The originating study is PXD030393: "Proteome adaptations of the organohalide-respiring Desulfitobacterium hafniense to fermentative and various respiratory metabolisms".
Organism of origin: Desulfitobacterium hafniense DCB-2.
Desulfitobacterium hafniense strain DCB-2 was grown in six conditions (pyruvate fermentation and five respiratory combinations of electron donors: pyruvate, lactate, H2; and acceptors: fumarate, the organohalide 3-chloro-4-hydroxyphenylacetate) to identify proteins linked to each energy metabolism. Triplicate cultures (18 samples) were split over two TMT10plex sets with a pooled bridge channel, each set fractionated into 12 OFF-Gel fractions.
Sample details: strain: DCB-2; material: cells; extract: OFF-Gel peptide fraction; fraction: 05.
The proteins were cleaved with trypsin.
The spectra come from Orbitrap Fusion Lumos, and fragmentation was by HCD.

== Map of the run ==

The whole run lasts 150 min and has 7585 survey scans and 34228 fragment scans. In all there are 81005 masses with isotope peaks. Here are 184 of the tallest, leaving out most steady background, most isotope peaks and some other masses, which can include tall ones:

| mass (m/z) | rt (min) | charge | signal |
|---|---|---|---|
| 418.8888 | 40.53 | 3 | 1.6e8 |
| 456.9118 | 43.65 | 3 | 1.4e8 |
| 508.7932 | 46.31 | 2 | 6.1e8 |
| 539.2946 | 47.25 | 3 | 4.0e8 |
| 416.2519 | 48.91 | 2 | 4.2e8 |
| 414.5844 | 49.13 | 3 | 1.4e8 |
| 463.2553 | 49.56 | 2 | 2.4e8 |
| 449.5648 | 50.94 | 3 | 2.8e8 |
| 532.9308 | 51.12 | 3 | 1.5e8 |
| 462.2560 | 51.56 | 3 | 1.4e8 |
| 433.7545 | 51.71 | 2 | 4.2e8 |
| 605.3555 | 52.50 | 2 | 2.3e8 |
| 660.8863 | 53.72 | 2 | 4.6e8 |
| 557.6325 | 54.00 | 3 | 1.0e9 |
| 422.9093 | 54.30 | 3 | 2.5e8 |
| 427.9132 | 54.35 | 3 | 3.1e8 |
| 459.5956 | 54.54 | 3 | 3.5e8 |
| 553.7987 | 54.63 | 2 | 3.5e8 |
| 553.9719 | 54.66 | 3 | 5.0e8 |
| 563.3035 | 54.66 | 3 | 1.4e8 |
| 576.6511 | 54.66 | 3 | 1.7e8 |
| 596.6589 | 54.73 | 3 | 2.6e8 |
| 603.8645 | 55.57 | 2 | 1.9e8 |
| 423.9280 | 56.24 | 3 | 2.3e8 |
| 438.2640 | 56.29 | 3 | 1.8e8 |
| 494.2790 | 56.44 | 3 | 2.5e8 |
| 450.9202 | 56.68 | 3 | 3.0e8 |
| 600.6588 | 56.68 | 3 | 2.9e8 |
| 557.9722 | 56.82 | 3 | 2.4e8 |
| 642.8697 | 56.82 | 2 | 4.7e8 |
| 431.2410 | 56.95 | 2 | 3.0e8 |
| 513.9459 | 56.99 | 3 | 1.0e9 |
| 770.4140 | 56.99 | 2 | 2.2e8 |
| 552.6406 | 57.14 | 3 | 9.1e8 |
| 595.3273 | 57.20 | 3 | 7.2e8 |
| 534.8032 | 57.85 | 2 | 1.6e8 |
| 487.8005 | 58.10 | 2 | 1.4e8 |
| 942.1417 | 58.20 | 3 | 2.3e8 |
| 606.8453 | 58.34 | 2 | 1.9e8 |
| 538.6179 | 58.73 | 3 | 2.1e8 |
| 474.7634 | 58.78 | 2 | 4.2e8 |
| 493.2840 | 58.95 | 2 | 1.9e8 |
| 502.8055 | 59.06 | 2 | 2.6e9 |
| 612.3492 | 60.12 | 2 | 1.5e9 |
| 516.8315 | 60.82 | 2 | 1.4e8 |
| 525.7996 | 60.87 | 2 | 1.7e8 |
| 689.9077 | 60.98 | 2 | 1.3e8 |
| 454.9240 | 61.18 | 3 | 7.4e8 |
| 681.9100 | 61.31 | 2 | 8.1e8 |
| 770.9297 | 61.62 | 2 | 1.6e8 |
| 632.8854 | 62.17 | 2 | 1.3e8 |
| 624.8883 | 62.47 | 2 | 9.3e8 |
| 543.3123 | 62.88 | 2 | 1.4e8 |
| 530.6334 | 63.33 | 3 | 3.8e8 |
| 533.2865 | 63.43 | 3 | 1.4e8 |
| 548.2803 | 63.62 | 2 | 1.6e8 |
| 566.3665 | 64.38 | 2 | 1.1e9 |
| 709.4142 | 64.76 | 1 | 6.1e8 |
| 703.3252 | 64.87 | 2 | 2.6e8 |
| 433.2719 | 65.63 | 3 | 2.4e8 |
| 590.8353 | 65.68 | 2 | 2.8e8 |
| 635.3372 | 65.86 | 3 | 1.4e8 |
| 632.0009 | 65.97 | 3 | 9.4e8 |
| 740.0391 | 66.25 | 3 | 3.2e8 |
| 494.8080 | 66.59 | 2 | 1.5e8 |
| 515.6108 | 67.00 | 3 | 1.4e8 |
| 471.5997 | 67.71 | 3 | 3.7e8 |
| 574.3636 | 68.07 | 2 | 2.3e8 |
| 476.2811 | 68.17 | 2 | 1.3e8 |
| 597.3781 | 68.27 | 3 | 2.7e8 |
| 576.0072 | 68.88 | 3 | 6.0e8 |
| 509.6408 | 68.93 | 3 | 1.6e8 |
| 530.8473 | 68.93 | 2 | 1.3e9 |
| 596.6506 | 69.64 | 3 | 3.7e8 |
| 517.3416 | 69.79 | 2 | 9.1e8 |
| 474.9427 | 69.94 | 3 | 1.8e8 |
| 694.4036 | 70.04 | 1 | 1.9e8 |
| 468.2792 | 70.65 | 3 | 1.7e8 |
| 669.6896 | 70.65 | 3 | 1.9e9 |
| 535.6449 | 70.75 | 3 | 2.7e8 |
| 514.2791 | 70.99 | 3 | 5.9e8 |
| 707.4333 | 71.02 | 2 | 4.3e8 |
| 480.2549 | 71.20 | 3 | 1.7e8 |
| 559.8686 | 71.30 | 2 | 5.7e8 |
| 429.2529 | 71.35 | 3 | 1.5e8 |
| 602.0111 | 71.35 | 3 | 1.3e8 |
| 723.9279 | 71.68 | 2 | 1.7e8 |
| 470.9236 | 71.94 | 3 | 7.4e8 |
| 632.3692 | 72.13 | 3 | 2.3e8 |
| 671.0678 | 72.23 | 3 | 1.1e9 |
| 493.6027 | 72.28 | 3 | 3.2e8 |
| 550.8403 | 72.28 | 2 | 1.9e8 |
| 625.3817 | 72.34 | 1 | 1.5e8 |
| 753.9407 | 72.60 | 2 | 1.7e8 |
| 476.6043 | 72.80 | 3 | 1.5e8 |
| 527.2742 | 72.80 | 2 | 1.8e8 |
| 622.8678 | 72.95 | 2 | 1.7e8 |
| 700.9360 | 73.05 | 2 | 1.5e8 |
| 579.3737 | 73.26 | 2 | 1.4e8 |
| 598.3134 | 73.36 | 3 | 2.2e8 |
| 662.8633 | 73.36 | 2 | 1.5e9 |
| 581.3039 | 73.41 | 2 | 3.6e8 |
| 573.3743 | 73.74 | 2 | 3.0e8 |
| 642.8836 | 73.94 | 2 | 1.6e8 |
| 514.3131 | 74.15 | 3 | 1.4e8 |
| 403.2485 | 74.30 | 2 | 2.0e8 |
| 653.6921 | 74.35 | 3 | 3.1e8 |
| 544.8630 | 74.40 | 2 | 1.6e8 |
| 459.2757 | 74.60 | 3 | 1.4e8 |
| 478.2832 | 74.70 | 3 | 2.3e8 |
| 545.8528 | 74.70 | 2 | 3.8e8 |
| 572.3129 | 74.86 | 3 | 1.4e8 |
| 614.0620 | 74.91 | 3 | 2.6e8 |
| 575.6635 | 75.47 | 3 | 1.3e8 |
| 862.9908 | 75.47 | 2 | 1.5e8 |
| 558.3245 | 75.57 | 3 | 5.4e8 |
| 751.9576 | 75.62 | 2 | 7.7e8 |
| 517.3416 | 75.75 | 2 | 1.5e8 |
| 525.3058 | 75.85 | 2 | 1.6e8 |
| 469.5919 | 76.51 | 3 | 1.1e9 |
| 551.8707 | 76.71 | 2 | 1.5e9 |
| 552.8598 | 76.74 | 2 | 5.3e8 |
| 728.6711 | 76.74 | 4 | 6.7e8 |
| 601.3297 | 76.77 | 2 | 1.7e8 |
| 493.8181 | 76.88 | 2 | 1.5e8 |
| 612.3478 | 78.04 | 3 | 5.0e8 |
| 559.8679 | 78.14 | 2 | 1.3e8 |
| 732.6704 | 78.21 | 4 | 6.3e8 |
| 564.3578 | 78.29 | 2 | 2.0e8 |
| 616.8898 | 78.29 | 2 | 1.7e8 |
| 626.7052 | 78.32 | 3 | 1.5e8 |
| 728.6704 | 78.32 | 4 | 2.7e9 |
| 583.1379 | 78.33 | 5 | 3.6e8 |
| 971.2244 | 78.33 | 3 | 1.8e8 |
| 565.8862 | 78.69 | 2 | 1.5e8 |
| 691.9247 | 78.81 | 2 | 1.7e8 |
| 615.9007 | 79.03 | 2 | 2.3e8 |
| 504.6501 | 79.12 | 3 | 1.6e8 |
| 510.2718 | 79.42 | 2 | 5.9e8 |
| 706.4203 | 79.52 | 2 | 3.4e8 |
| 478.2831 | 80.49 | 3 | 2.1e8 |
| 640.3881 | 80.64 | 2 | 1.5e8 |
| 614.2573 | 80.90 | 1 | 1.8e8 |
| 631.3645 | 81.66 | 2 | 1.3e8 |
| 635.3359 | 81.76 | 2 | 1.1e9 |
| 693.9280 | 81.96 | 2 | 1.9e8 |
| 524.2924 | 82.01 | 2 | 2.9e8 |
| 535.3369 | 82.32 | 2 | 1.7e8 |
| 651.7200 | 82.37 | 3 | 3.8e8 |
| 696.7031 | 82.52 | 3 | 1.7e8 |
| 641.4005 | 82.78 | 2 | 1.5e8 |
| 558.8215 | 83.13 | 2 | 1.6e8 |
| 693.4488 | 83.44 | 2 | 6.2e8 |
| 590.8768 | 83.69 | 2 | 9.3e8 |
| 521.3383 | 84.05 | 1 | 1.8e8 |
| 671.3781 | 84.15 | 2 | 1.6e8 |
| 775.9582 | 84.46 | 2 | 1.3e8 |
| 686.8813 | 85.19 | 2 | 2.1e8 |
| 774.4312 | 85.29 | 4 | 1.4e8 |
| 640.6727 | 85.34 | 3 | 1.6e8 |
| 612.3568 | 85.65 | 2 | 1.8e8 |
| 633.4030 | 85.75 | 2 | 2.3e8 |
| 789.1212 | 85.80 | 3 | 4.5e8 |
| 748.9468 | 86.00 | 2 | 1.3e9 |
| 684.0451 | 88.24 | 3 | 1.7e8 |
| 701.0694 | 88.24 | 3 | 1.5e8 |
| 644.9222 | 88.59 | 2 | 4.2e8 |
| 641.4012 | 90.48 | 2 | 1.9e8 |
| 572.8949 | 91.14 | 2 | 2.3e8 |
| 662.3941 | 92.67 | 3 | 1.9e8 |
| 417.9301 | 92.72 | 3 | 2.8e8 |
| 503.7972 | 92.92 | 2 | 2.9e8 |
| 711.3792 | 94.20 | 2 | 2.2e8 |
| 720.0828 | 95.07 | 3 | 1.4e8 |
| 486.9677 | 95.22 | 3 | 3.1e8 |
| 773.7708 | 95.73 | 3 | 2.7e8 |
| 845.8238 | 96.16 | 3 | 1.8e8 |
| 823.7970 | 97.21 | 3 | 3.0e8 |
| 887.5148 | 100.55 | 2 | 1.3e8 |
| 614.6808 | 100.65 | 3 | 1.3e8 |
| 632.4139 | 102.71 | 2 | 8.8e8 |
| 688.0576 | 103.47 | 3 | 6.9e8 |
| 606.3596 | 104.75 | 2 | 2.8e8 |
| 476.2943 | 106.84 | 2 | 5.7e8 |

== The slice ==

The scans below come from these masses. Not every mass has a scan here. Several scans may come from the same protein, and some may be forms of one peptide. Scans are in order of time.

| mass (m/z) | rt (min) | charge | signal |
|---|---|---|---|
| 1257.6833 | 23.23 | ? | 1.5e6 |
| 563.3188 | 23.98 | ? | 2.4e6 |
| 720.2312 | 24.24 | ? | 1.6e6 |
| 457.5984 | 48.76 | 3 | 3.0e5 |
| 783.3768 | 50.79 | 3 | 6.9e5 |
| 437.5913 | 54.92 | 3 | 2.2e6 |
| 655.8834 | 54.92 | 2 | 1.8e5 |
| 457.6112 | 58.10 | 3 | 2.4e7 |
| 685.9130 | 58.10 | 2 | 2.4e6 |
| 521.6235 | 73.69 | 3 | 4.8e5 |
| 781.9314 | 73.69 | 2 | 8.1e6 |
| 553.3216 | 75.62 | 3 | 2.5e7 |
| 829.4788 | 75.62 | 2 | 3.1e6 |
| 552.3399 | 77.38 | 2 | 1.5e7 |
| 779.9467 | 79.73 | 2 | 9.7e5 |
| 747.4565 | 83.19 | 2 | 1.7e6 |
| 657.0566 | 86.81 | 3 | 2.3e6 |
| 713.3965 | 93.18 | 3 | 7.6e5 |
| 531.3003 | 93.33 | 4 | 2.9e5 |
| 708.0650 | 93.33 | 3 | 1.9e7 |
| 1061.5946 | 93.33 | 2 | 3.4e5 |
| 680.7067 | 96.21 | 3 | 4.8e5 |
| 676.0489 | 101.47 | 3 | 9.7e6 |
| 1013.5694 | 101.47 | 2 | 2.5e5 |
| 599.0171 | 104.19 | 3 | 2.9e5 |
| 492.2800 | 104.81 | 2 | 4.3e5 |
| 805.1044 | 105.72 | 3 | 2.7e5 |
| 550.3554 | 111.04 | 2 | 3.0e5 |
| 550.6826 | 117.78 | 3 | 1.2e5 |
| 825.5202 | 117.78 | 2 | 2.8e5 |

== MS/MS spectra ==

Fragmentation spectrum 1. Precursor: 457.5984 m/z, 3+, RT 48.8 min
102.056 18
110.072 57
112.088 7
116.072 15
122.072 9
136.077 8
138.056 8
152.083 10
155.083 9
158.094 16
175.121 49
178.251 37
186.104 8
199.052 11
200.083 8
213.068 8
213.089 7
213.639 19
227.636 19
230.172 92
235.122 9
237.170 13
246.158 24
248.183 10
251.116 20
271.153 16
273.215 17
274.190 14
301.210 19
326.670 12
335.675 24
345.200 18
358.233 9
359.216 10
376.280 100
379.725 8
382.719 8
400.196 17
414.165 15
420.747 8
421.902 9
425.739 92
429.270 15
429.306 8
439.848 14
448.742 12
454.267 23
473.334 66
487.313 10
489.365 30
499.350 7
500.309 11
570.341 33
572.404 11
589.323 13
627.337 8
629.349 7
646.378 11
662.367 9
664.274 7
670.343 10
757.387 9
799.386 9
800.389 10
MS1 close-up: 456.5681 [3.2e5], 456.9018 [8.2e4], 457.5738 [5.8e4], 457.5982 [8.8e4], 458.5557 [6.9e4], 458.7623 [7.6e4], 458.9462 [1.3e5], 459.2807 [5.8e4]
Ranking:
1. (+229.16)-SHSEEVPK(+229.16)	99%
Ion assignments:
376.280 → y(1) +K(+229.16)
473.334 → y(2) +P
237.170 → y(2)(2+)
572.404 → y(3) +V
454.267 → b(2) +(+229.16)-SH
227.636 → b(2)(2+)
271.153 → b(3)(2+) +S
670.343 → b(4) +E
335.675 → b(4)(2+)
799.386 → b(5) +E
400.196 → b(5)(2+)
326.670 → b(4)-H2O(2+)
102.056 → Imm-E
110.072 → Imm-H
230.172 → cleaved tag

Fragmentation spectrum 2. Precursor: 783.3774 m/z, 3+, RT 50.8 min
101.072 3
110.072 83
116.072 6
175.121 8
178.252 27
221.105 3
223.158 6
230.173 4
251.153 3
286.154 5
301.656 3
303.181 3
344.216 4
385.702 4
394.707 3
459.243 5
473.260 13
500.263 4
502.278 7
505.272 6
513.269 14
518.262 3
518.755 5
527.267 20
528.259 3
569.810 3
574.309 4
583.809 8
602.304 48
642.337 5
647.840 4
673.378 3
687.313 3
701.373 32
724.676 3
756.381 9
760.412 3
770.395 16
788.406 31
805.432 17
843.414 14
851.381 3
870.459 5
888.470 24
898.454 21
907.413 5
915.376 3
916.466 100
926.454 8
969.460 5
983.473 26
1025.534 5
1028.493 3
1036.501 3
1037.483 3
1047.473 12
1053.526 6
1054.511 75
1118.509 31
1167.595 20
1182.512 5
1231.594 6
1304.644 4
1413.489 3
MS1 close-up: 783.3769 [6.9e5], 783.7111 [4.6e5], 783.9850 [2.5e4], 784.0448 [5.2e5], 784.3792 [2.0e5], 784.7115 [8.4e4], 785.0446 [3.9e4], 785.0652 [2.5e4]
Ranking:
1. (+229.16)-NEEVSQHIAGM(+15.99)SNGM(+15.99)AQQR	99%
Ion assignments:
175.121 → y(1) +R
303.181 → y(2) +Q
502.278 → y(4) +AQ
907.413 → y(8)
1182.512 → y(11) +AGM(+15.99)
344.216 → b(1) +(+229.16)-N
473.260 → b(2) +E
602.304 → b(3) +E
701.373 → b(4) +V
788.406 → b(5) +S
916.466 → b(6) +Q
1053.526 → b(7) +H
527.267 → b(7)(2+)
583.809 → b(8)(2+) +I
647.840 → b(10)(2+) +AG
286.154 → y(2)-NH3
642.337 → y(6)-CH4SO
756.381 → y(7)-CH4SO
843.414 → y(8)-CH4SO
1047.473 → y(10)-CH4SO
1118.509 → y(11)-CH4SO
1231.594 → y(12)-CH4SO
770.395 → b(5)-H2O
898.454 → b(6)-H2O
1036.501 → b(7)-NH3
518.262 → b(7)-H2O(2+)
518.755 → b(7)-NH3(2+)
574.309 → a(3)
673.378 → a(4)
760.412 → a(5)
888.470 → a(6)
1025.534 → a(7)
223.158 → internal HI-CO
251.153 → internal HI
101.072 → Imm-Q
110.072 → Imm-H
230.173 → cleaved tag

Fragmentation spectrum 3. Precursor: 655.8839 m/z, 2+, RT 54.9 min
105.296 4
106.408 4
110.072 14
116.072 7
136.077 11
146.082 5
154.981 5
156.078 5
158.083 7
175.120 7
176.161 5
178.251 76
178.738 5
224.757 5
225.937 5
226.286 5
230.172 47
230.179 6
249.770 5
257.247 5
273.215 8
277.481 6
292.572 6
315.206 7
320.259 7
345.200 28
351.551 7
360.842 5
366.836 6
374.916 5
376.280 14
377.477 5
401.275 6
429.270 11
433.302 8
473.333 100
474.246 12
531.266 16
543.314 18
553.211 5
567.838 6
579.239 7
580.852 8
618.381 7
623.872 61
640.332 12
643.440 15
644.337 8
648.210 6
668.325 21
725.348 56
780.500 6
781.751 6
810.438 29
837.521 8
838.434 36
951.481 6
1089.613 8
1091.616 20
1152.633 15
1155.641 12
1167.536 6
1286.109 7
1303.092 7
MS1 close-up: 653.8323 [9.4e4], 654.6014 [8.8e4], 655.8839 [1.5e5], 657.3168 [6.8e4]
Ranking:
1. (+229.16)-DEGHGIPK(+229.16)	99%
Ion assignments:
376.280 → y(1) +K(+229.16)
473.333 → y(2) +P
643.440 → y(4) +GI
780.500 → y(5) +H
837.521 → y(6) +G
345.200 → b(1) +(+229.16)-D
474.246 → b(2) +E
531.266 → b(3) +G
668.325 → b(4) +H
725.348 → b(5) +G
838.434 → b(6) +I
640.332 → a(4)
810.438 → a(6)
110.072 → Imm-H
230.172 → cleaved tag

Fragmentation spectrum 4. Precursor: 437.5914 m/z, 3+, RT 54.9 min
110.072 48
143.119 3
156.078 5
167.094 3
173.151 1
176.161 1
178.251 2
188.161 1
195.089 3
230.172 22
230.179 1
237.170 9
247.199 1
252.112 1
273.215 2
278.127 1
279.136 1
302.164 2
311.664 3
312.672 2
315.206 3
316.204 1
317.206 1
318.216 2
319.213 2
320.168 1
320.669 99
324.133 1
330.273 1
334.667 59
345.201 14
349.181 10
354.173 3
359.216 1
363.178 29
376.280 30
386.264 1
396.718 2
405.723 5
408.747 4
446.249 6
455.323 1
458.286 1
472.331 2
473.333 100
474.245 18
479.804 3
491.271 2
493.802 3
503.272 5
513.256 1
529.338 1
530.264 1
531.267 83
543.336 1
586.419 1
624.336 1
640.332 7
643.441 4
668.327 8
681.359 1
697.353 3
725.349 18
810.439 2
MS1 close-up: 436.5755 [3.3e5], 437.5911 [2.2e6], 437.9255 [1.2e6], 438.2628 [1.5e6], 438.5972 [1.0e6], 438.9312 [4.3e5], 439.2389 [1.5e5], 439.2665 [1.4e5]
The same neutral mass as scan 3, at another charge and at about the same time. Recurring here: scan 3's b(1), b(2), b(3), b(4), b(5), y(1), y(2) and y(4).
Ranking:
1. (+229.16)-DEGHGIPK(+229.16)	99%
Ion assignments:
376.280 → y(1) +K(+229.16)
473.333 → y(2) +P
237.170 → y(2)(2+)
586.419 → y(3) +I
643.441 → y(4) +G
345.201 → b(1) +(+229.16)-D
474.245 → b(2) +E
531.267 → b(3) +G
668.327 → b(4) +H
334.667 → b(4)(2+)
725.349 → b(5) +G
363.178 → b(5)(2+)
455.323 → y(2)-H2O
513.256 → b(3)-H2O
354.173 → b(5)-H2O(2+)
317.206 → a(1)
446.249 → a(2)
503.272 → a(3)
640.332 → a(4)
697.353 → a(5)
167.094 → internal GH-CO
195.089 → internal GH
252.112 → internal GHG
324.133 → internal EGH
110.072 → Imm-H
230.172 → cleaved tag

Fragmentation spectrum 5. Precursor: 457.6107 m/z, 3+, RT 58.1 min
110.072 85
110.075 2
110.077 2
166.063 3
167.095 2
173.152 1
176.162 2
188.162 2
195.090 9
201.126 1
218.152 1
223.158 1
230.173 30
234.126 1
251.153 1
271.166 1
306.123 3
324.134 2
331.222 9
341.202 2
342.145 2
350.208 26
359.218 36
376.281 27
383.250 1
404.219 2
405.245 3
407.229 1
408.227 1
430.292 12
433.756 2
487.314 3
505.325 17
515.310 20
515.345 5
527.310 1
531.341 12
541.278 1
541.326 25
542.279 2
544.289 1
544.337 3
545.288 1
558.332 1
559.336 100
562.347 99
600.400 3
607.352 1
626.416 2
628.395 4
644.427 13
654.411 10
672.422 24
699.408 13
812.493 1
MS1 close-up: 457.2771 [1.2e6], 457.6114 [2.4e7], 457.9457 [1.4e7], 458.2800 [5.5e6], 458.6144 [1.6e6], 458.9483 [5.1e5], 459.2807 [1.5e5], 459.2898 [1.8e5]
Ranking:
1. (+229.16)-EVTIHGEK(+229.16)	99%
Ion assignments:
376.281 → y(1) +K(+229.16)
505.325 → y(2) +E
562.347 → y(3) +G
699.408 → y(4) +H
350.208 → y(4)(2+)
812.493 → y(5) +I
359.218 → b(1) +(+229.16)-E
559.336 → b(3) +VT
672.422 → b(4) +I
405.245 → b(5)(2+) +H
433.756 → b(6)(2+) +G
487.314 → y(2)-H2O
544.337 → y(3)-H2O
341.202 → y(4)-H2O(2+)
541.326 → b(3)-H2O
654.411 → b(4)-H2O
331.222 → a(1)
430.292 → a(2)
531.341 → a(3)
644.427 → a(4)
167.095 → internal HG-CO
195.090 → internal HG
201.126 → internal VT
223.158 → internal IH-CO
251.153 → internal IH
306.123 → internal HGE-H2O
324.134 → internal HGE
110.072 → Imm-H
230.173 → cleaved tag

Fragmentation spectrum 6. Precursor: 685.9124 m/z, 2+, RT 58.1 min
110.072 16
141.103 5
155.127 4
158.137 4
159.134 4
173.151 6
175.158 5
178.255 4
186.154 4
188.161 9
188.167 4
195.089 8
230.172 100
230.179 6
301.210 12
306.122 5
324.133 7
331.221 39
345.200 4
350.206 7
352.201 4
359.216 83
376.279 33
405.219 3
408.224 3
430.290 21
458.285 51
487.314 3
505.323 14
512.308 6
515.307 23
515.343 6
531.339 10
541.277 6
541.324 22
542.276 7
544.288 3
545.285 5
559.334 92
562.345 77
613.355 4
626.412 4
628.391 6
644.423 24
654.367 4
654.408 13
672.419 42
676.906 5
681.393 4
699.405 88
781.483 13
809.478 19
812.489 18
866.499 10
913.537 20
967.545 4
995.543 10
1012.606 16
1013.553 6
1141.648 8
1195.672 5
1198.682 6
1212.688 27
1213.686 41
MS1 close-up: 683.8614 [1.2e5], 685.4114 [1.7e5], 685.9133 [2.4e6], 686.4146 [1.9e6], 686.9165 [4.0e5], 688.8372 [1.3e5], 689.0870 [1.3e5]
Same neutral mass as scan 5, in a different charge state and at about the same time. Recurring here: that scan's b(3), b(4), y(1), y(2), y(3), y(4), y(4)(2+) and y(5).
Ranking:
1. (+229.16)-EVTIHGEK(+229.16)	99%
Ion assignments:
376.279 → y(1) +K(+229.16)
505.323 → y(2) +E
562.345 → y(3) +G
699.405 → y(4) +H
350.206 → y(4)(2+)
812.489 → y(5) +I
913.537 → y(6) +T
1012.606 → y(7) +V
359.216 → b(1) +(+229.16)-E
458.285 → b(2) +V
559.334 → b(3) +T
672.419 → b(4) +I
809.478 → b(5) +H
866.499 → b(6) +G
995.543 → b(7) +E
487.314 → y(2)-H2O
681.393 → y(4)-H2O
541.324 → b(3)-H2O
654.408 → b(4)-H2O
331.221 → a(1)
430.290 → a(2)
531.339 → a(3)
644.423 → a(4)
781.483 → a(5)
967.545 → a(7)
676.906 → precursor-H2O(2+)
195.089 → internal HG
306.122 → internal HGE-H2O
324.133 → internal HGE
352.201 → internal TIH
110.072 → Imm-H
230.172 → cleaved tag

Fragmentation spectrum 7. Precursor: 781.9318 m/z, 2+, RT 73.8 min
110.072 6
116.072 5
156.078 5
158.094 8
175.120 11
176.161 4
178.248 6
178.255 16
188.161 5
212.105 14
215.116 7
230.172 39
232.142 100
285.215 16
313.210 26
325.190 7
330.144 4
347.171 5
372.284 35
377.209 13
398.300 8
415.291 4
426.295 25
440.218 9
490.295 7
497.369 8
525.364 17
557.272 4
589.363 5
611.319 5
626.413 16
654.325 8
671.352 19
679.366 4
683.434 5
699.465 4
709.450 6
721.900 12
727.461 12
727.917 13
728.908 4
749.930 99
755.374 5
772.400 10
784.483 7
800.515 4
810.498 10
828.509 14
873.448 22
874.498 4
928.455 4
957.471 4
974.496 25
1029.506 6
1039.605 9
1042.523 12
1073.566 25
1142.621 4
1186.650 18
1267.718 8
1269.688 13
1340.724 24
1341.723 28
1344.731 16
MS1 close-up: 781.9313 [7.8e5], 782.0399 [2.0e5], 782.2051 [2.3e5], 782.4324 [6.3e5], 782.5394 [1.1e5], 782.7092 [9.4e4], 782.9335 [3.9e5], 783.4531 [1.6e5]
Ranking:
1. (+229.16)-M(+15.99)IVTTTPNIDGR	99%
Ion assignments:
175.120 → y(1) +R
232.142 → y(2) +G
347.171 → y(3) +D
671.352 → y(6) +PNI
772.400 → y(7) +T
873.448 → y(8) +T
974.496 → y(9) +T
1073.566 → y(10) +V
1186.650 → y(11) +I
377.209 → b(1) +(+229.16)-M(+15.99)
490.295 → b(2) +I
589.363 → b(3) +V
158.094 → y(1)-NH3
215.116 → y(2)-NH3
330.144 → y(3)-NH3
557.272 → y(5)-NH3
654.325 → y(6)-NH3
755.374 → y(7)-NH3
957.471 → y(9)-NH3
426.295 → b(2)-CH4SO
525.364 → b(3)-CH4SO
626.413 → b(4)-CH4SO
727.461 → b(5)-CH4SO
828.509 → b(6)-CH4SO
874.498 → b(6)-H2O
1039.605 → b(8)-CH4SO
1267.718 → b(10)-CH4SO
749.930 → precursor-CH4SO(2+)
325.190 → internal PNI
440.218 → internal PNID
230.172 → cleaved tag

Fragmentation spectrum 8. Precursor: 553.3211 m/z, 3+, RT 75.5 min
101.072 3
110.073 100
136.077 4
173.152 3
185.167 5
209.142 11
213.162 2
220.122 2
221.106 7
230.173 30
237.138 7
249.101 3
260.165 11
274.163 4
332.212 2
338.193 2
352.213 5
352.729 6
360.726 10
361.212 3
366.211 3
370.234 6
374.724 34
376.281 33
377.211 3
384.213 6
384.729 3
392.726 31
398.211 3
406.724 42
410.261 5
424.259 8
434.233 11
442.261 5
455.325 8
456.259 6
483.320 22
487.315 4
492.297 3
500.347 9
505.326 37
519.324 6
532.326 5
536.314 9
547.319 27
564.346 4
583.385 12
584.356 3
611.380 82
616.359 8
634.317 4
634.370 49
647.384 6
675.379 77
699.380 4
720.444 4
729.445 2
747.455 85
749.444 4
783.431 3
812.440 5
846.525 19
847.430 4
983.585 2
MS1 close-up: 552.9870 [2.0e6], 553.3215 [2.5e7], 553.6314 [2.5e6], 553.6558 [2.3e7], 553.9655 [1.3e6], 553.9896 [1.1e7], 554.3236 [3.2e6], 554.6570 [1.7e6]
Ranking:
1. (+229.16)-M(+15.99)GLQHVLEEK(+229.16)	99%
Ion assignments:
376.281 → y(1) +K(+229.16)
505.326 → y(2) +E
634.370 → y(3) +E
747.455 → y(4) +L
846.525 → y(5) +V
983.585 → y(6) +H
492.297 → y(6)(2+)
377.211 → b(1) +(+229.16)-M(+15.99)
434.233 → b(2) +G
547.319 → b(3) +L
675.379 → b(4) +Q
812.440 → b(5) +H
406.724 → b(5)(2+)
456.259 → b(6)(2+) +V
487.315 → y(2)-H2O
616.359 → y(3)-H2O
729.445 → y(4)-H2O
370.234 → b(2)-CH4SO
483.320 → b(3)-CH4SO
611.380 → b(4)-CH4SO
398.211 → b(5)-NH3(2+)
519.324 → a(3)
647.384 → a(4)
185.167 → internal VL-CO
209.142 → internal HV-CO
213.162 → internal VL
237.138 → internal HV
101.072 → Imm-Q
110.073 → Imm-H
230.173 → cleaved tag

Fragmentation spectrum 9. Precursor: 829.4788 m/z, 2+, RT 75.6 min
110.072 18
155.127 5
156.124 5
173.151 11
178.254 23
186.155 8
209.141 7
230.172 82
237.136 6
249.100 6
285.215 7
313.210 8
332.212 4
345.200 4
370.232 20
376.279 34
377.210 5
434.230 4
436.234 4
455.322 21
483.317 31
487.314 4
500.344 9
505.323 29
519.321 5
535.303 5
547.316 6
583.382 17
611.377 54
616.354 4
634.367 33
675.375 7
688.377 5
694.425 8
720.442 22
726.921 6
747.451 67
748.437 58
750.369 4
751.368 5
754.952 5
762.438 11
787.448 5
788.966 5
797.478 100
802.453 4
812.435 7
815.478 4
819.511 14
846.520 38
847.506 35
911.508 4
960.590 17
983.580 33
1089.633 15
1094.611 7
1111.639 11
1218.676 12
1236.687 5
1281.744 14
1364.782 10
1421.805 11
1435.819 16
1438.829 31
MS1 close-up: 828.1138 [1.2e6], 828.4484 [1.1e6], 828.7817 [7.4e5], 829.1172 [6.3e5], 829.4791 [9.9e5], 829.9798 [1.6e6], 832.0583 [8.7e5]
Same neutral mass as scan 8, at another charge and at about the same time. Shared peaks include that scan's b(4), b(5), y(1), y(2), y(3), y(4), y(5) and y(6).
Ranking:
1. (+229.16)-M(+15.99)GLQHVLEEK(+229.16)	99%
Ion assignments:
376.279 → y(1) +K(+229.16)
505.323 → y(2) +E
634.367 → y(3) +E
747.451 → y(4) +L
846.520 → y(5) +V
983.580 → y(6) +H
1111.639 → y(7) +Q
1281.744 → y(9) +GL
377.210 → b(1) +(+229.16)-M(+15.99)
434.230 → b(2) +G
547.316 → b(3) +L
675.375 → b(4) +Q
812.435 → b(5) +H
911.508 → b(6) +V
487.314 → y(2)-H2O
616.354 → y(3)-H2O
1094.611 → y(7)-NH3
370.232 → b(2)-CH4SO
483.317 → b(3)-CH4SO
611.377 → b(4)-CH4SO
748.437 → b(5)-CH4SO
847.506 → b(6)-CH4SO
960.590 → b(7)-CH4SO
1089.633 → b(8)-CH4SO
1218.676 → b(9)-CH4SO
519.321 → a(3)
797.478 → precursor-CH4SO(2+)
436.234 → internal GLQH
110.072 → Imm-H
230.172 → cleaved tag

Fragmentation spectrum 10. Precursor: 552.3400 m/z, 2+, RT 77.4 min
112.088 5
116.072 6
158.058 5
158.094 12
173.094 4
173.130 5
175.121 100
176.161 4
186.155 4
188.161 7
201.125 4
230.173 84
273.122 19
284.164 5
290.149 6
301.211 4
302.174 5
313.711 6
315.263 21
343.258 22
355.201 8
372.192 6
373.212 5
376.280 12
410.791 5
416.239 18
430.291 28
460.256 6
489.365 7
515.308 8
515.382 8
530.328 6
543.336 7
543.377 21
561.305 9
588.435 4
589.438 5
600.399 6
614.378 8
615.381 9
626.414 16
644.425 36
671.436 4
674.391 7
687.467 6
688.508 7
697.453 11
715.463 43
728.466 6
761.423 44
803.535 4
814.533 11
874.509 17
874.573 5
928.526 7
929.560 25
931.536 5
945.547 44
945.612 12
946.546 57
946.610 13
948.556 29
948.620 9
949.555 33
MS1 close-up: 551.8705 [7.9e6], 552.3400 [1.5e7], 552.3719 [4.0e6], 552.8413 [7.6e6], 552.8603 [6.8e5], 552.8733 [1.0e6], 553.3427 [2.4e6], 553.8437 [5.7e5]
Ranking:
1. (+229.16)-ISITAVDR	99%
Ion assignments:
175.121 → y(1) +R
290.149 → y(2) +D
460.256 → y(4) +AV
561.305 → y(5) +T
674.391 → y(6) +I
761.423 → y(7) +S
343.258 → b(1) +(+229.16)-I
430.291 → b(2) +S
543.377 → b(3) +I
644.425 → b(4) +T
715.463 → b(5) +A
814.533 → b(6) +V
929.560 → b(7) +D
158.094 → y(1)-NH3
273.122 → y(2)-NH3
372.192 → y(3)-NH3
626.414 → b(4)-H2O
697.453 → b(5)-H2O
315.263 → a(1)
515.382 → a(3)
687.467 → a(5)
543.336 → precursor-H2O(2+)
173.094 → internal TA
173.130 → internal SI-CO
201.125 → internal SI
284.164 → internal SIT-H2O
302.174 → internal SIT
373.212 → internal SITA
112.088 → Imm-R-NH3
230.173 → cleaved tag

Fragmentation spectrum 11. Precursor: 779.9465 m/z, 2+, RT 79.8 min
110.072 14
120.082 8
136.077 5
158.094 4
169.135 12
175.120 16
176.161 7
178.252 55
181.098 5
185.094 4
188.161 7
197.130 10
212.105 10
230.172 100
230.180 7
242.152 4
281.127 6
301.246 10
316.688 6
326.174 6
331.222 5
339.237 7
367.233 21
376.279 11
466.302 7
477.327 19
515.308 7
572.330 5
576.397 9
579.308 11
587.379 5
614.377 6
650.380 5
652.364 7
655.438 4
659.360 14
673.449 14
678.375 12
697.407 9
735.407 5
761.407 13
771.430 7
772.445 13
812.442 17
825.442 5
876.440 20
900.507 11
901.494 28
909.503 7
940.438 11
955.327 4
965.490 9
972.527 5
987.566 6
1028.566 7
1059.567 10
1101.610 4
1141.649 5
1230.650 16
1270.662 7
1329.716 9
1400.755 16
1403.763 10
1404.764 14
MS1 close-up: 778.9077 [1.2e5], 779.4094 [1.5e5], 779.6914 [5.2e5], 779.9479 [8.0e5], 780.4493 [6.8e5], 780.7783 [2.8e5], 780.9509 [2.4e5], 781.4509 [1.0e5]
Ranking:
1. (+229.16)-VENSLQQTLAAR	99%
Ion assignments:
175.120 → y(1) +R
987.566 → y(9)
1101.610 → y(10) +N
1230.650 → y(11) +E
572.330 → b(3) +(+229.16)-VEN
659.360 → b(4) +S
772.445 → b(5) +L
900.507 → b(6) +Q
1028.566 → b(7) +Q
158.094 → y(1)-NH3
301.246 → a(1)
771.430 → precursor-NH3(2+)
230.172 → cleaved tag

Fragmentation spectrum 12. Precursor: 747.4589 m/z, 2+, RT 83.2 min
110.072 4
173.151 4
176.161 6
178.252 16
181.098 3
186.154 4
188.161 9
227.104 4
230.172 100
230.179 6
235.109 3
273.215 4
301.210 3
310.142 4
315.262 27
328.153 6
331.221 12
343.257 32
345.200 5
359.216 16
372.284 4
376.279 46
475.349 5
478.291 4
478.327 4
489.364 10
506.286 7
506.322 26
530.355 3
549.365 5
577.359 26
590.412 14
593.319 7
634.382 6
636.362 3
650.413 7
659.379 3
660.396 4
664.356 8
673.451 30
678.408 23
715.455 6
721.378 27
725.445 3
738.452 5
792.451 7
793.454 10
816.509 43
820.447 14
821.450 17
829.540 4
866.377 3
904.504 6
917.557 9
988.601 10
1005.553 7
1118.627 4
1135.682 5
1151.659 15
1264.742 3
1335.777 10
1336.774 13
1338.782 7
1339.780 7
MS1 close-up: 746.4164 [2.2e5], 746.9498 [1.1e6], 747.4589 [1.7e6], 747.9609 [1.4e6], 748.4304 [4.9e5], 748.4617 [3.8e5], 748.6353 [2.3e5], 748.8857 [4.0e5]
Ranking:
1. (+229.16)-IYATPETIK(+229.16)	99%
Ion assignments:
376.279 → y(1) +K(+229.16)
489.364 → y(2) +I
590.412 → y(3) +T
816.509 → y(5) +PE
917.557 → y(6) +T
988.601 → y(7) +A
1151.659 → y(8) +Y
343.257 → b(1) +(+229.16)-I
506.322 → b(2) +Y
577.359 → b(3) +A
678.408 → b(4) +T
904.504 → b(6) +PE
1005.553 → b(7) +T
660.396 → b(4)-H2O
315.262 → a(1)
478.327 → a(2)
549.365 → a(3)
650.413 → a(4)
738.452 → precursor-H2O(2+)
227.104 → internal PE
235.109 → internal YA
310.142 → internal TPE-H2O
328.153 → internal TPE
230.172 → cleaved tag

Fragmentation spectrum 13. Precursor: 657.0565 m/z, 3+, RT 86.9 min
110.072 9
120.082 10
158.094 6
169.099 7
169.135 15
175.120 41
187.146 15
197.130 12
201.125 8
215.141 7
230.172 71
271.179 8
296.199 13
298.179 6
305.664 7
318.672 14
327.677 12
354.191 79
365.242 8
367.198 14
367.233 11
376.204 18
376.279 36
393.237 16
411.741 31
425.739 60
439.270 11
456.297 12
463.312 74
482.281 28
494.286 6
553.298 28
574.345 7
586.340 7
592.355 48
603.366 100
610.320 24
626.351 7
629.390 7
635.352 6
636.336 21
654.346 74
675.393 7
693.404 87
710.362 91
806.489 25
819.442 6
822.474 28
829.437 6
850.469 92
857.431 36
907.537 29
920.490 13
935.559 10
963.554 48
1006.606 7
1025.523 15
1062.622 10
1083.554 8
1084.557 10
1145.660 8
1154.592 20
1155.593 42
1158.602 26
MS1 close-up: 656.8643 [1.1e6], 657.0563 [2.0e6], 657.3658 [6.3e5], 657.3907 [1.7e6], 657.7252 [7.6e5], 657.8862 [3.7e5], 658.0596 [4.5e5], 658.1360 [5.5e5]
Ranking:
1. (+229.16)-HGETPVLVTLTESK(+229.16)	99%
Ion assignments:
376.279 → y(1) +K(+229.16)
463.312 → y(2) +S
592.355 → y(3) +E
693.404 → y(4) +T
806.489 → y(5) +L
907.537 → y(6) +T
1006.606 → y(7) +V
367.233 → b(1) +(+229.16)-H
553.298 → b(3) +GE
654.346 → b(4) +T
327.677 → b(4)(2+)
376.204 → b(5)(2+) +P
850.469 → b(6) +V
425.739 → b(6)(2+)
963.554 → b(7) +L
482.281 → b(7)(2+)
1062.622 → b(8) +V
574.345 → y(3)-H2O
675.393 → y(4)-H2O
636.336 → b(4)-H2O
318.672 → b(4)-H2O(2+)
367.198 → b(5)-H2O(2+)
1145.660 → b(9)-H2O
626.351 → a(4)
822.474 → a(6)
935.559 → a(7)
169.135 → internal PV-CO
187.146 → internal TL-CO
197.130 → internal PV
201.125 → internal VT
215.141 → internal TL
298.179 → internal TPV
110.072 → Imm-H
230.172 → cleaved tag

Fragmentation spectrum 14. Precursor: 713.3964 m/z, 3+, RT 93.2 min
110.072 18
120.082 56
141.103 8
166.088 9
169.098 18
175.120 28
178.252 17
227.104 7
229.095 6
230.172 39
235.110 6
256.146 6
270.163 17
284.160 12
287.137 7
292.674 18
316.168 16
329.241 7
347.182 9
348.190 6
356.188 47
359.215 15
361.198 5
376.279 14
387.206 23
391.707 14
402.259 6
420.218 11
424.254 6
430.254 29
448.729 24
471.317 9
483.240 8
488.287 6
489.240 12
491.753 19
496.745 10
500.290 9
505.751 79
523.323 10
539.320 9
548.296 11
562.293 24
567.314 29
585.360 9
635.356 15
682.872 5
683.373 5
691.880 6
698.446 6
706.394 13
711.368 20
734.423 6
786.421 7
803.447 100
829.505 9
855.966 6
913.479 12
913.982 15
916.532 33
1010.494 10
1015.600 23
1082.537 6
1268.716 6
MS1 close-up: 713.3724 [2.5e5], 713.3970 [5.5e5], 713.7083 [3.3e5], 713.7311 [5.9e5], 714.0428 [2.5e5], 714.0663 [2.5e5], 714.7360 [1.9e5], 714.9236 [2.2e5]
Ranking: not identified

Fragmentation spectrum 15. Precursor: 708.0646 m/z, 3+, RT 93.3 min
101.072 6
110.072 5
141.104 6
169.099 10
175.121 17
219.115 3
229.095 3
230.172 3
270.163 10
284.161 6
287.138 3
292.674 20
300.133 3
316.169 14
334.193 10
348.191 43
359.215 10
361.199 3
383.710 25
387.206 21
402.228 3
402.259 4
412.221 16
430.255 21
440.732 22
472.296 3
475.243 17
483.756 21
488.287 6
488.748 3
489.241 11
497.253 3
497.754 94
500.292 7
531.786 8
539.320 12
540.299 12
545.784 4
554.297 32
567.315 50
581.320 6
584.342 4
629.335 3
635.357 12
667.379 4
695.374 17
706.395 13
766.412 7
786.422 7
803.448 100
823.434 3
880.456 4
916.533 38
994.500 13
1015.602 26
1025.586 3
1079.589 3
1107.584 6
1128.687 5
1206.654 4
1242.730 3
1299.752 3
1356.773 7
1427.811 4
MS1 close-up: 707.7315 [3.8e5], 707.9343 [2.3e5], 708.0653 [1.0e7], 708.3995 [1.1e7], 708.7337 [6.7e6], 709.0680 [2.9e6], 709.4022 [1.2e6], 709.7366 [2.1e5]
Ranking:
1. (+229.16)-EAHQAGGNLVIPAFAIER	99%
Ion assignments:
175.121 → y(1) +R
488.287 → y(4) +AIE
635.357 → y(5) +F
706.395 → y(6) +A
803.448 → y(7) +P
402.228 → y(7)(2+)
916.533 → y(8) +I
1015.602 → y(9) +V
1128.687 → y(10) +L
1242.730 → y(11) +N
1299.752 → y(12) +G
1356.773 → y(13) +G
1427.811 → y(14) +A
359.215 → b(1) +(+229.16)-E
430.255 → b(2) +A
567.315 → b(3) +H
284.161 → b(3)(2+)
695.374 → b(4) +Q
348.191 → b(4)(2+)
766.412 → b(5) +A
383.710 → b(5)(2+)
823.434 → b(6) +G
412.221 → b(6)(2+)
880.456 → b(7) +G
440.732 → b(7)(2+)
994.500 → b(8) +N
497.754 → b(8)(2+)
1107.584 → b(9) +L
554.297 → b(9)(2+)
1206.654 → b(10) +V
287.138 → y(2)-NH3
786.422 → y(7)-NH3
488.748 → b(8)-H2O(2+)
489.241 → b(8)-NH3(2+)
545.784 → b(9)-NH3(2+)
402.259 → a(2)
539.320 → a(3)
667.379 → a(4)
1079.589 → a(9)
141.104 → internal PA-CO
169.099 → internal PA
219.115 → internal AF
229.095 → internal GGN
300.133 → internal AGGN
316.169 → internal PAF
387.206 → internal PAFA
500.292 → internal PAFAI
629.335 → internal PAFAIE
101.072 → Imm-Q
110.072 → Imm-H
230.172 → cleaved tag

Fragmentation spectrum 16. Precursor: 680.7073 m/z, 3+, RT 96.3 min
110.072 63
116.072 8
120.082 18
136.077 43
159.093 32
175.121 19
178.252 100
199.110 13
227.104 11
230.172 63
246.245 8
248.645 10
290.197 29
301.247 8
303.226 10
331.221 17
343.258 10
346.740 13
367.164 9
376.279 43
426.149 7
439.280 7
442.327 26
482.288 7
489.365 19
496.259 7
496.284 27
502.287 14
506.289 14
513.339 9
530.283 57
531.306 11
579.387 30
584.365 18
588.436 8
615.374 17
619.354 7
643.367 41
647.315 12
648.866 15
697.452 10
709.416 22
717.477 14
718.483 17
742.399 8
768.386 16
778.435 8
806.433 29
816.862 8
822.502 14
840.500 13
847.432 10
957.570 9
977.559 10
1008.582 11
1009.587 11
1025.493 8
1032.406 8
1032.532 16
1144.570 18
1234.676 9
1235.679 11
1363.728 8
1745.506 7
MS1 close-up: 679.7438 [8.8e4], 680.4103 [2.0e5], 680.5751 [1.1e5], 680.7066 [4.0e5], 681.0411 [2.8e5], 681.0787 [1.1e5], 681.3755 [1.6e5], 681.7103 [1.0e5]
Ranking:
1. (+229.16)-NGEIYPEWLNIHAVR	99%
Ion assignments:
175.121 → y(1) +R
482.288 → y(4) +HAV
709.416 → y(6) +NI
822.502 → y(7) +L
1008.582 → y(8) +W
1234.676 → y(10) +PE
530.283 → b(3) +(+229.16)-NGE
643.367 → b(4) +I
806.433 → b(5) +Y
1032.532 → b(7) +PE
496.284 → y(8)-NH3(2+)
502.287 → a(3)
615.374 → a(4)
778.435 → a(5)
110.072 → Imm-H
136.077 → Imm-Y
159.093 → Imm-W
230.172 → cleaved tag
1009.587 → y(8) isotope
1235.679 → y(10) isotope

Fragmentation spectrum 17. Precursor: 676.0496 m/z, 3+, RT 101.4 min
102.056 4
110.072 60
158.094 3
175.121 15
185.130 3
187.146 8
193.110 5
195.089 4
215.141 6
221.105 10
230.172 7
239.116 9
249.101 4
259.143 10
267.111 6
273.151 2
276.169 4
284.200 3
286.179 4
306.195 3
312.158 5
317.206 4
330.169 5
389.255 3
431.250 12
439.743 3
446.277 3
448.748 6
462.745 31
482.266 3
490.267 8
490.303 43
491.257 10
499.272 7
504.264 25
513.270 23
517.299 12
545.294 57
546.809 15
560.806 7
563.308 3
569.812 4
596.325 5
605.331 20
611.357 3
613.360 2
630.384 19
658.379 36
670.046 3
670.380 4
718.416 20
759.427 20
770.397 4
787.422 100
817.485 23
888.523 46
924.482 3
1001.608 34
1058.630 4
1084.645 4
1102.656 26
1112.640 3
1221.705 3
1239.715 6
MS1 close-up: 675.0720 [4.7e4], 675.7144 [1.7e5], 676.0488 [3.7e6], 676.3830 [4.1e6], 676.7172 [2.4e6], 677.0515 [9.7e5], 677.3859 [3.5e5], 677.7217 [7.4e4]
Ranking:
1. (+229.16)-SNNLEHTLAVIDTITR	99%
Ion assignments:
175.121 → y(1) +R
276.169 → y(2) +T
389.255 → y(3) +I
490.303 → y(4) +T
605.331 → y(5) +D
718.416 → y(6) +I
817.485 → y(7) +V
888.523 → y(8) +A
1001.608 → y(9) +L
1102.656 → y(10) +T
1239.715 → y(11) +H
317.206 → b(1) +(+229.16)-S
431.250 → b(2) +N
545.294 → b(3) +N
658.379 → b(4) +L
787.422 → b(5) +E
924.482 → b(6) +H
462.745 → b(6)(2+)
513.270 → b(7)(2+) +T
569.812 → b(8)(2+) +L
158.094 → y(1)-NH3
259.143 → y(2)-NH3
1084.645 → y(10)-H2O
1221.705 → y(11)-H2O
611.357 → y(11)-H2O(2+)
770.397 → b(5)-NH3
504.264 → b(7)-H2O(2+)
560.806 → b(8)-H2O(2+)
596.325 → b(9)-H2O(2+)
517.299 → a(3)
630.384 → a(4)
759.427 → a(5)
670.046 → precursor-H2O(3+)
670.380 → precursor-NH3(3+)
185.130 → internal LA
187.146 → internal TL-CO
215.141 → internal TL
221.105 → internal HT-H2O
239.116 → internal HT
249.101 → internal EH-H2O
267.111 → internal EH
284.200 → internal LAV
286.179 → internal TLA
312.158 → internal IDT-H2O
330.169 → internal IDT
102.056 → Imm-E
110.072 → Imm-H
230.172 → cleaved tag

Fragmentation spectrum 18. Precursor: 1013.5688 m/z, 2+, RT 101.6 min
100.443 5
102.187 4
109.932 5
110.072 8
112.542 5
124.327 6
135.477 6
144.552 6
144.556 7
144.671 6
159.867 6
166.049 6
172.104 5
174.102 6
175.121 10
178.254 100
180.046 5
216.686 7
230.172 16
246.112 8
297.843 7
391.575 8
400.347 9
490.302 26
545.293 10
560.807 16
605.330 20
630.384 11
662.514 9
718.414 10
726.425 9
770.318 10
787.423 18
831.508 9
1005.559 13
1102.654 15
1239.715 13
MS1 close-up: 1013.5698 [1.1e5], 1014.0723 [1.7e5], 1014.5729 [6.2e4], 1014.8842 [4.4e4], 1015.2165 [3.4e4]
Same neutral mass as scan 17, at another charge and at about the same time. Recurring here: that scan's b(3), b(5), y(1), y(4), y(5), y(6), y(10) and y(11).
Ranking:
1. (+229.16)-SNNLEHTLAVIDTITR	90%
Ion assignments:
175.121 → y(1) +R
490.302 → y(4) +TIT
605.330 → y(5) +D
718.414 → y(6) +I
1102.654 → y(10)
1239.715 → y(11) +H
545.293 → b(3) +(+229.16)-SNN
787.423 → b(5) +LE
560.807 → b(8)-H2O(2+)
110.072 → Imm-H
230.172 → cleaved tag

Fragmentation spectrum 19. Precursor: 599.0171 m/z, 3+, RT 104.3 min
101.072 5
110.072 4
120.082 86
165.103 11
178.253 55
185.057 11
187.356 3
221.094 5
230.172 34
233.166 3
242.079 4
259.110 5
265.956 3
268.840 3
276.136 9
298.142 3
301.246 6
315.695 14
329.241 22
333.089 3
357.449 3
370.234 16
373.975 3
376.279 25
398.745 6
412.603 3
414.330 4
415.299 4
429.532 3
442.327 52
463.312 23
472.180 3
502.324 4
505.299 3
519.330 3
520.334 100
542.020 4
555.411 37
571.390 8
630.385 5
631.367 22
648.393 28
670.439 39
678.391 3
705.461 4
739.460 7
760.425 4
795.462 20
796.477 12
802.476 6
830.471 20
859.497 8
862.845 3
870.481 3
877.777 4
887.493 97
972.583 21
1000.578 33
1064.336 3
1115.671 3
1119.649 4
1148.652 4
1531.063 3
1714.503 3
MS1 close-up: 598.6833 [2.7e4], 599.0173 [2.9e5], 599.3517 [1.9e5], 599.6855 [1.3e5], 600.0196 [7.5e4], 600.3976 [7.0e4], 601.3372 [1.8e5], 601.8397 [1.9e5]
Ranking:
1. (+229.16)-VLIDC(+57.02)GLFQGSK(+229.16)	99%
Ion assignments:
376.279 → y(1) +K(+229.16)
463.312 → y(2) +S
520.334 → y(3) +G
648.393 → y(4) +Q
795.462 → y(5) +F
329.241 → b(1) +(+229.16)-V
442.327 → b(2) +L
555.411 → b(3) +I
670.439 → b(4) +D
830.471 → b(5) +C(+57.02)
887.493 → b(6) +G
1000.578 → b(7) +L
502.324 → y(3)-H2O
630.385 → y(4)-H2O
631.367 → y(4)-NH3
315.695 → y(4)-H2O(2+)
301.246 → a(1)
414.330 → a(2)
802.476 → a(5)
859.497 → a(6)
972.583 → a(7)
276.136 → internal FQ
333.089 → internal DC(+57.02)G
101.072 → Imm-Q
120.082 → Imm-F
230.172 → cleaved tag

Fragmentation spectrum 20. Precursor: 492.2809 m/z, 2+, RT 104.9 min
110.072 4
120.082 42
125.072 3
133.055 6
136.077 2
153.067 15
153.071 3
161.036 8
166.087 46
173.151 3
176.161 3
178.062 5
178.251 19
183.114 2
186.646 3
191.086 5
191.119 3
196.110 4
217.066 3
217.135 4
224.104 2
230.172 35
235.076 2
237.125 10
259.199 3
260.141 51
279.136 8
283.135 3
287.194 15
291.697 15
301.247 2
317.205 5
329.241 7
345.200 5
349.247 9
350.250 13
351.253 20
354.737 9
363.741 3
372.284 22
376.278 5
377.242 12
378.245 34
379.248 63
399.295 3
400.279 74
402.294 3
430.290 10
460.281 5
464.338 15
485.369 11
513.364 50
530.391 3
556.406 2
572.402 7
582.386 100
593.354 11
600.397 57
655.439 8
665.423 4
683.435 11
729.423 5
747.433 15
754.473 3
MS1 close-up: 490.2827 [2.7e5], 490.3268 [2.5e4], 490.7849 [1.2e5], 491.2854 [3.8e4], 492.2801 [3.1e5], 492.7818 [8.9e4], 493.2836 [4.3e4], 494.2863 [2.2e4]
Ranking: no peptide assigned

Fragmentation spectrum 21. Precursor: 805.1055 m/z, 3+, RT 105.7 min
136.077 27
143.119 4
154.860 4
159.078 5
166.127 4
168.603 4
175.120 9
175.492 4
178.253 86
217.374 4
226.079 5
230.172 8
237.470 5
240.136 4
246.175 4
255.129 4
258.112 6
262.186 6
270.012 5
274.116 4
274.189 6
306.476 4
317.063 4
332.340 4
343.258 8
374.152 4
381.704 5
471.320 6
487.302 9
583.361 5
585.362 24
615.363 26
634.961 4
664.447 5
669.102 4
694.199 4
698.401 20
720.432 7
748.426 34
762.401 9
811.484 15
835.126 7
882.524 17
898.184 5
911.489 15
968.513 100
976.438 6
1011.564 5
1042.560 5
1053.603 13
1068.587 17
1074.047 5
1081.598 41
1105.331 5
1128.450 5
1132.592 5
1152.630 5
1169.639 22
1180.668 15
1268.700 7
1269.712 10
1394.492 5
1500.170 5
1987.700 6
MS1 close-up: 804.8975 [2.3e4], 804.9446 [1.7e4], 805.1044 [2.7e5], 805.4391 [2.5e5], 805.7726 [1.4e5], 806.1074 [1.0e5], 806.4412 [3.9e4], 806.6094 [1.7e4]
Ranking:
1. (+229.16)-IQNYYGIVTGEAIM(+15.99)GANVVR	99%
Ion assignments:
175.120 → y(1) +R
274.189 → y(2) +V
487.302 → y(4) +NV
615.363 → y(6) +GA
762.401 → y(7) +M(+15.99)
381.704 → y(7)(2+)
1132.592 → y(11)
343.258 → b(1) +(+229.16)-I
471.320 → b(2) +Q
585.362 → b(3) +N
748.426 → b(4) +Y
911.489 → b(5) +Y
968.513 → b(6) +G
1081.598 → b(7) +I
1180.668 → b(8) +V
698.401 → y(7)-CH4SO
811.484 → y(8)-CH4SO
882.524 → y(9)-CH4SO
1011.564 → y(10)-CH4SO
1068.587 → y(11)-CH4SO
1169.639 → y(12)-CH4SO
1268.700 → y(13)-CH4SO
720.432 → a(4)
1053.603 → a(7)
159.078 → internal TG
258.112 → internal GEA
136.077 → Imm-Y
230.172 → cleaved tag
1269.712 → y(13)-CH4SO isotope

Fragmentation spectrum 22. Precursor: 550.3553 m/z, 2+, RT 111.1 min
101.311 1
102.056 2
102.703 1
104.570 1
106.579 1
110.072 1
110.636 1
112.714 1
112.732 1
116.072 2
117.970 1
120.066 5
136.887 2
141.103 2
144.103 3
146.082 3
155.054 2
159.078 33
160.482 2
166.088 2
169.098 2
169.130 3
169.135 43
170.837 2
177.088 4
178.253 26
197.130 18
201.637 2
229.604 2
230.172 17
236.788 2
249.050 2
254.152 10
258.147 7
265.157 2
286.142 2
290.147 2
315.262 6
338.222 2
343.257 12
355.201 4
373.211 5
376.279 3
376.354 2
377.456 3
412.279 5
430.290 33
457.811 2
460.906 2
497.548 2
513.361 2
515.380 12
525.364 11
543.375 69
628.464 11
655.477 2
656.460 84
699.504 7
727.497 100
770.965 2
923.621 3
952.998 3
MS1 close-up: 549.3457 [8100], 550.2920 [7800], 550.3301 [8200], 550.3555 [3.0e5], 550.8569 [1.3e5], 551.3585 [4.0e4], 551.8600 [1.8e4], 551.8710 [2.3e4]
Ranking:
1. (+229.16)-ISILAPVGT	99%
Ion assignments:
120.066 → y(1) +T
177.088 → y(2) +G
373.211 → y(4) +PV
343.257 → b(1) +(+229.16)-I
430.290 → b(2) +S
543.375 → b(3) +I
656.460 → b(4) +L
727.497 → b(5) +A
923.621 → b(7) +PV
102.056 → y(1)-H2O
159.078 → y(2)-H2O
258.147 → y(3)-H2O
355.201 → y(4)-H2O
412.279 → b(2)-H2O
525.364 → b(3)-H2O
315.262 → a(1)
515.380 → a(3)
628.464 → a(4)
699.504 → a(5)
141.103 → internal AP-CO
169.098 → internal AP
169.135 → internal PV-CO
197.130 → internal PV
254.152 → internal PVG
230.172 → cleaved tag

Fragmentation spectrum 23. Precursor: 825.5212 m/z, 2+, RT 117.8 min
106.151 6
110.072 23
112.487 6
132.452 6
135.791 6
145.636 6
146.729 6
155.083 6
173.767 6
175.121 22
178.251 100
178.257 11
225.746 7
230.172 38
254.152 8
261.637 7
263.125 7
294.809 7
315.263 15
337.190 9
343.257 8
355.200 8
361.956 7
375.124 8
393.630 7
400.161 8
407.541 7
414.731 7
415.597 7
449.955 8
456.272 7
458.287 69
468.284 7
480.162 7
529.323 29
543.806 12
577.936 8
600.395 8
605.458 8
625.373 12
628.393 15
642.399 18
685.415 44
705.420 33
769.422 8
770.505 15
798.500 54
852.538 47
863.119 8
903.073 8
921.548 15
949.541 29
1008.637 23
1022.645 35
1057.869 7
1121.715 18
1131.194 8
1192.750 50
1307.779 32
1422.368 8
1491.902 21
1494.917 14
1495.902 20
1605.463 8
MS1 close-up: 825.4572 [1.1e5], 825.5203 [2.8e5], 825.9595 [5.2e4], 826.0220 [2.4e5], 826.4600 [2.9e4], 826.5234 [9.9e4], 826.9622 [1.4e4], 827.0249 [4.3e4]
Ranking:
1. (+229.16)-LDAVGLPLPGVTLR	99%
Ion assignments:
175.121 → y(1) +R
642.399 → y(6)
852.538 → y(8) +PL
1022.645 → y(10) +GL
1121.715 → y(11) +V
1192.750 → y(12) +A
1307.779 → y(13) +D
343.257 → b(1) +(+229.16)-L
458.287 → b(2) +D
529.323 → b(3) +A
628.393 → b(4) +V
685.415 → b(5) +G
798.500 → b(6) +L
1008.637 → b(8) +PL
625.373 → y(6)-NH3
315.263 → a(1)
600.395 → a(4)
770.505 → a(6)
155.083 → internal PG
254.152 → internal PGV
355.200 → internal PGVT
468.284 → internal PGVTL
230.172 → cleaved tag

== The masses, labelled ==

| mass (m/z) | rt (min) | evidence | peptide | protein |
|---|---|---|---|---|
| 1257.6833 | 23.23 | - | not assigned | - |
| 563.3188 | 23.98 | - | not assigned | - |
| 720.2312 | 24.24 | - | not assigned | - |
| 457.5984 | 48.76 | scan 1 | (+229.16)-SHSEEVPK(+229.16) | histidine kinase (B8G1J5) |
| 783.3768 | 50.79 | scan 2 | (+229.16)-NEEVSQHIAGM(+15.99)SNGM(+15.99)AQQR | Methyl-accepting chemotaxis sensory transducer (B8FT68) |
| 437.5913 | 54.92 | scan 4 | (+229.16)-DEGHGIPK(+229.16) | histidine kinase (B8G1J5) |
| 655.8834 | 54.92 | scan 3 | (+229.16)-DEGHGIPK(+229.16) | histidine kinase (B8G1J5) |
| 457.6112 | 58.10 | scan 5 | (+229.16)-EVTIHGEK(+229.16) | Beta-lactamase domain protein (B8FX93) |
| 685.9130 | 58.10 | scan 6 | (+229.16)-EVTIHGEK(+229.16) | Beta-lactamase domain protein (B8FX93) |
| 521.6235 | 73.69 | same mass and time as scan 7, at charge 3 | (+229.16)-M(+15.99)IVTTTPNIDGR | Dhaf_3855 |
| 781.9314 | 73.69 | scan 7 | (+229.16)-M(+15.99)IVTTTPNIDGR | Dhaf_3855 |
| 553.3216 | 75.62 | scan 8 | (+229.16)-M(+15.99)GLQHVLEEK(+229.16) | Xanthine dehydrogenase (B8G0A0) |
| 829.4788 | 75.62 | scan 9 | (+229.16)-M(+15.99)GLQHVLEEK(+229.16) | Xanthine dehydrogenase (B8G0A0) |
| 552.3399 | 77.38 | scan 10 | (+229.16)-ISITAVDR | GreA/GreB family elongation factor (B8G0E1) |
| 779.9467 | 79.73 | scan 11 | (+229.16)-VENSLQQTLAAR | Methyl-accepting chemotaxis sensory transducer (B8FT68) |
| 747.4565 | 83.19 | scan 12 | (+229.16)-IYATPETIK(+229.16) | Beta-lactamase domain protein (B8FX93) |
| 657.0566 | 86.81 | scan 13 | (+229.16)-HGETPVLVTLTESK(+229.16) | Xanthine dehydrogenase (B8G0A0) |
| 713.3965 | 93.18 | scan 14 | not assigned | - |
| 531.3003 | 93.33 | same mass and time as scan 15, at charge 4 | (+229.16)-EAHQAGGNLVIPAFAIER | Beta-lactamase domain protein (B8FX93) |
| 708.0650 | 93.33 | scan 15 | (+229.16)-EAHQAGGNLVIPAFAIER | Beta-lactamase domain protein (B8FX93) |
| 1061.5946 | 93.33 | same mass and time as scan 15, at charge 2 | (+229.16)-EAHQAGGNLVIPAFAIER | Beta-lactamase domain protein (B8FX93) |
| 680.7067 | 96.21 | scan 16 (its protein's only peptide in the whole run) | (+229.16)-NGEIYPEWLNIHAVR | Putative PAS/PAC sensor protein (B8FVN6) (rests on one peptide) |
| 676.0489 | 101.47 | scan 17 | (+229.16)-SNNLEHTLAVIDTITR | Beta-lactamase domain protein (B8FX93) |
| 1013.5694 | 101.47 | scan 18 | (+229.16)-SNNLEHTLAVIDTITR | Beta-lactamase domain protein (B8FX93) |
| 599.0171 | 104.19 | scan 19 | (+229.16)-VLIDC(+57.02)GLFQGSK(+229.16) | Beta-lactamase domain protein (B8FX93) |
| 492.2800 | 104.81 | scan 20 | not assigned | - |
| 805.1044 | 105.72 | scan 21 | (+229.16)-IQNYYGIVTGEAIM(+15.99)GANVVR | Dhaf_3855 |
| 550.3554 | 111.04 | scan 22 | (+229.16)-ISILAPVGT | GreA/GreB family elongation factor (B8G0E1) |
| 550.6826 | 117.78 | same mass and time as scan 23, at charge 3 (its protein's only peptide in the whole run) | (+229.16)-LDAVGLPLPGVTLR | menE (rests on one peptide) |
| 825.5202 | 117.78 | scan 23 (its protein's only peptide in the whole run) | (+229.16)-LDAVGLPLPGVTLR | menE (rests on one peptide) |

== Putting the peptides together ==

- Scans 1, 3 and 4: 2 peptides of histidine kinase (Dhaf_3229, B8G1J5). These scans cover residues 192-199 and 542-549 of its 610 residues.
- Scans 2 and 11: 2 peptides of Methyl-accepting chemotaxis sensory transducer (Dhaf_4075, B8FT68). These scans cover residues 151-169 and 326-337 of its 429 residues.
- Scans 5, 6, 12, 15, 17, 18 and 19: 5 peptides of Beta-lactamase domain protein (Dhaf_2788, B8FX93). These scans cover residues 26-37, 82-90, 235-252, 384-391 and 544-559 of its 570 residues.
- Scans 7 and 21: 2 peptides of UPF0145 protein Dhaf_3855 (Dhaf_3855, B8FS83). These scans cover residues 1-12 and 14-33 of its 106 residues.
- Scans 8, 9 and 13: 2 peptides of Xanthine dehydrogenase (Dhaf_3138, B8G0A0). These scans cover residues 7-16 and 124-137 of its 398 residues.
- Scans 10 and 22: 2 peptides of GreA/GreB family elongation factor (Dhaf_4883, B8G0E1). These scans cover residues 5-12 and 91-99 of its 138 residues.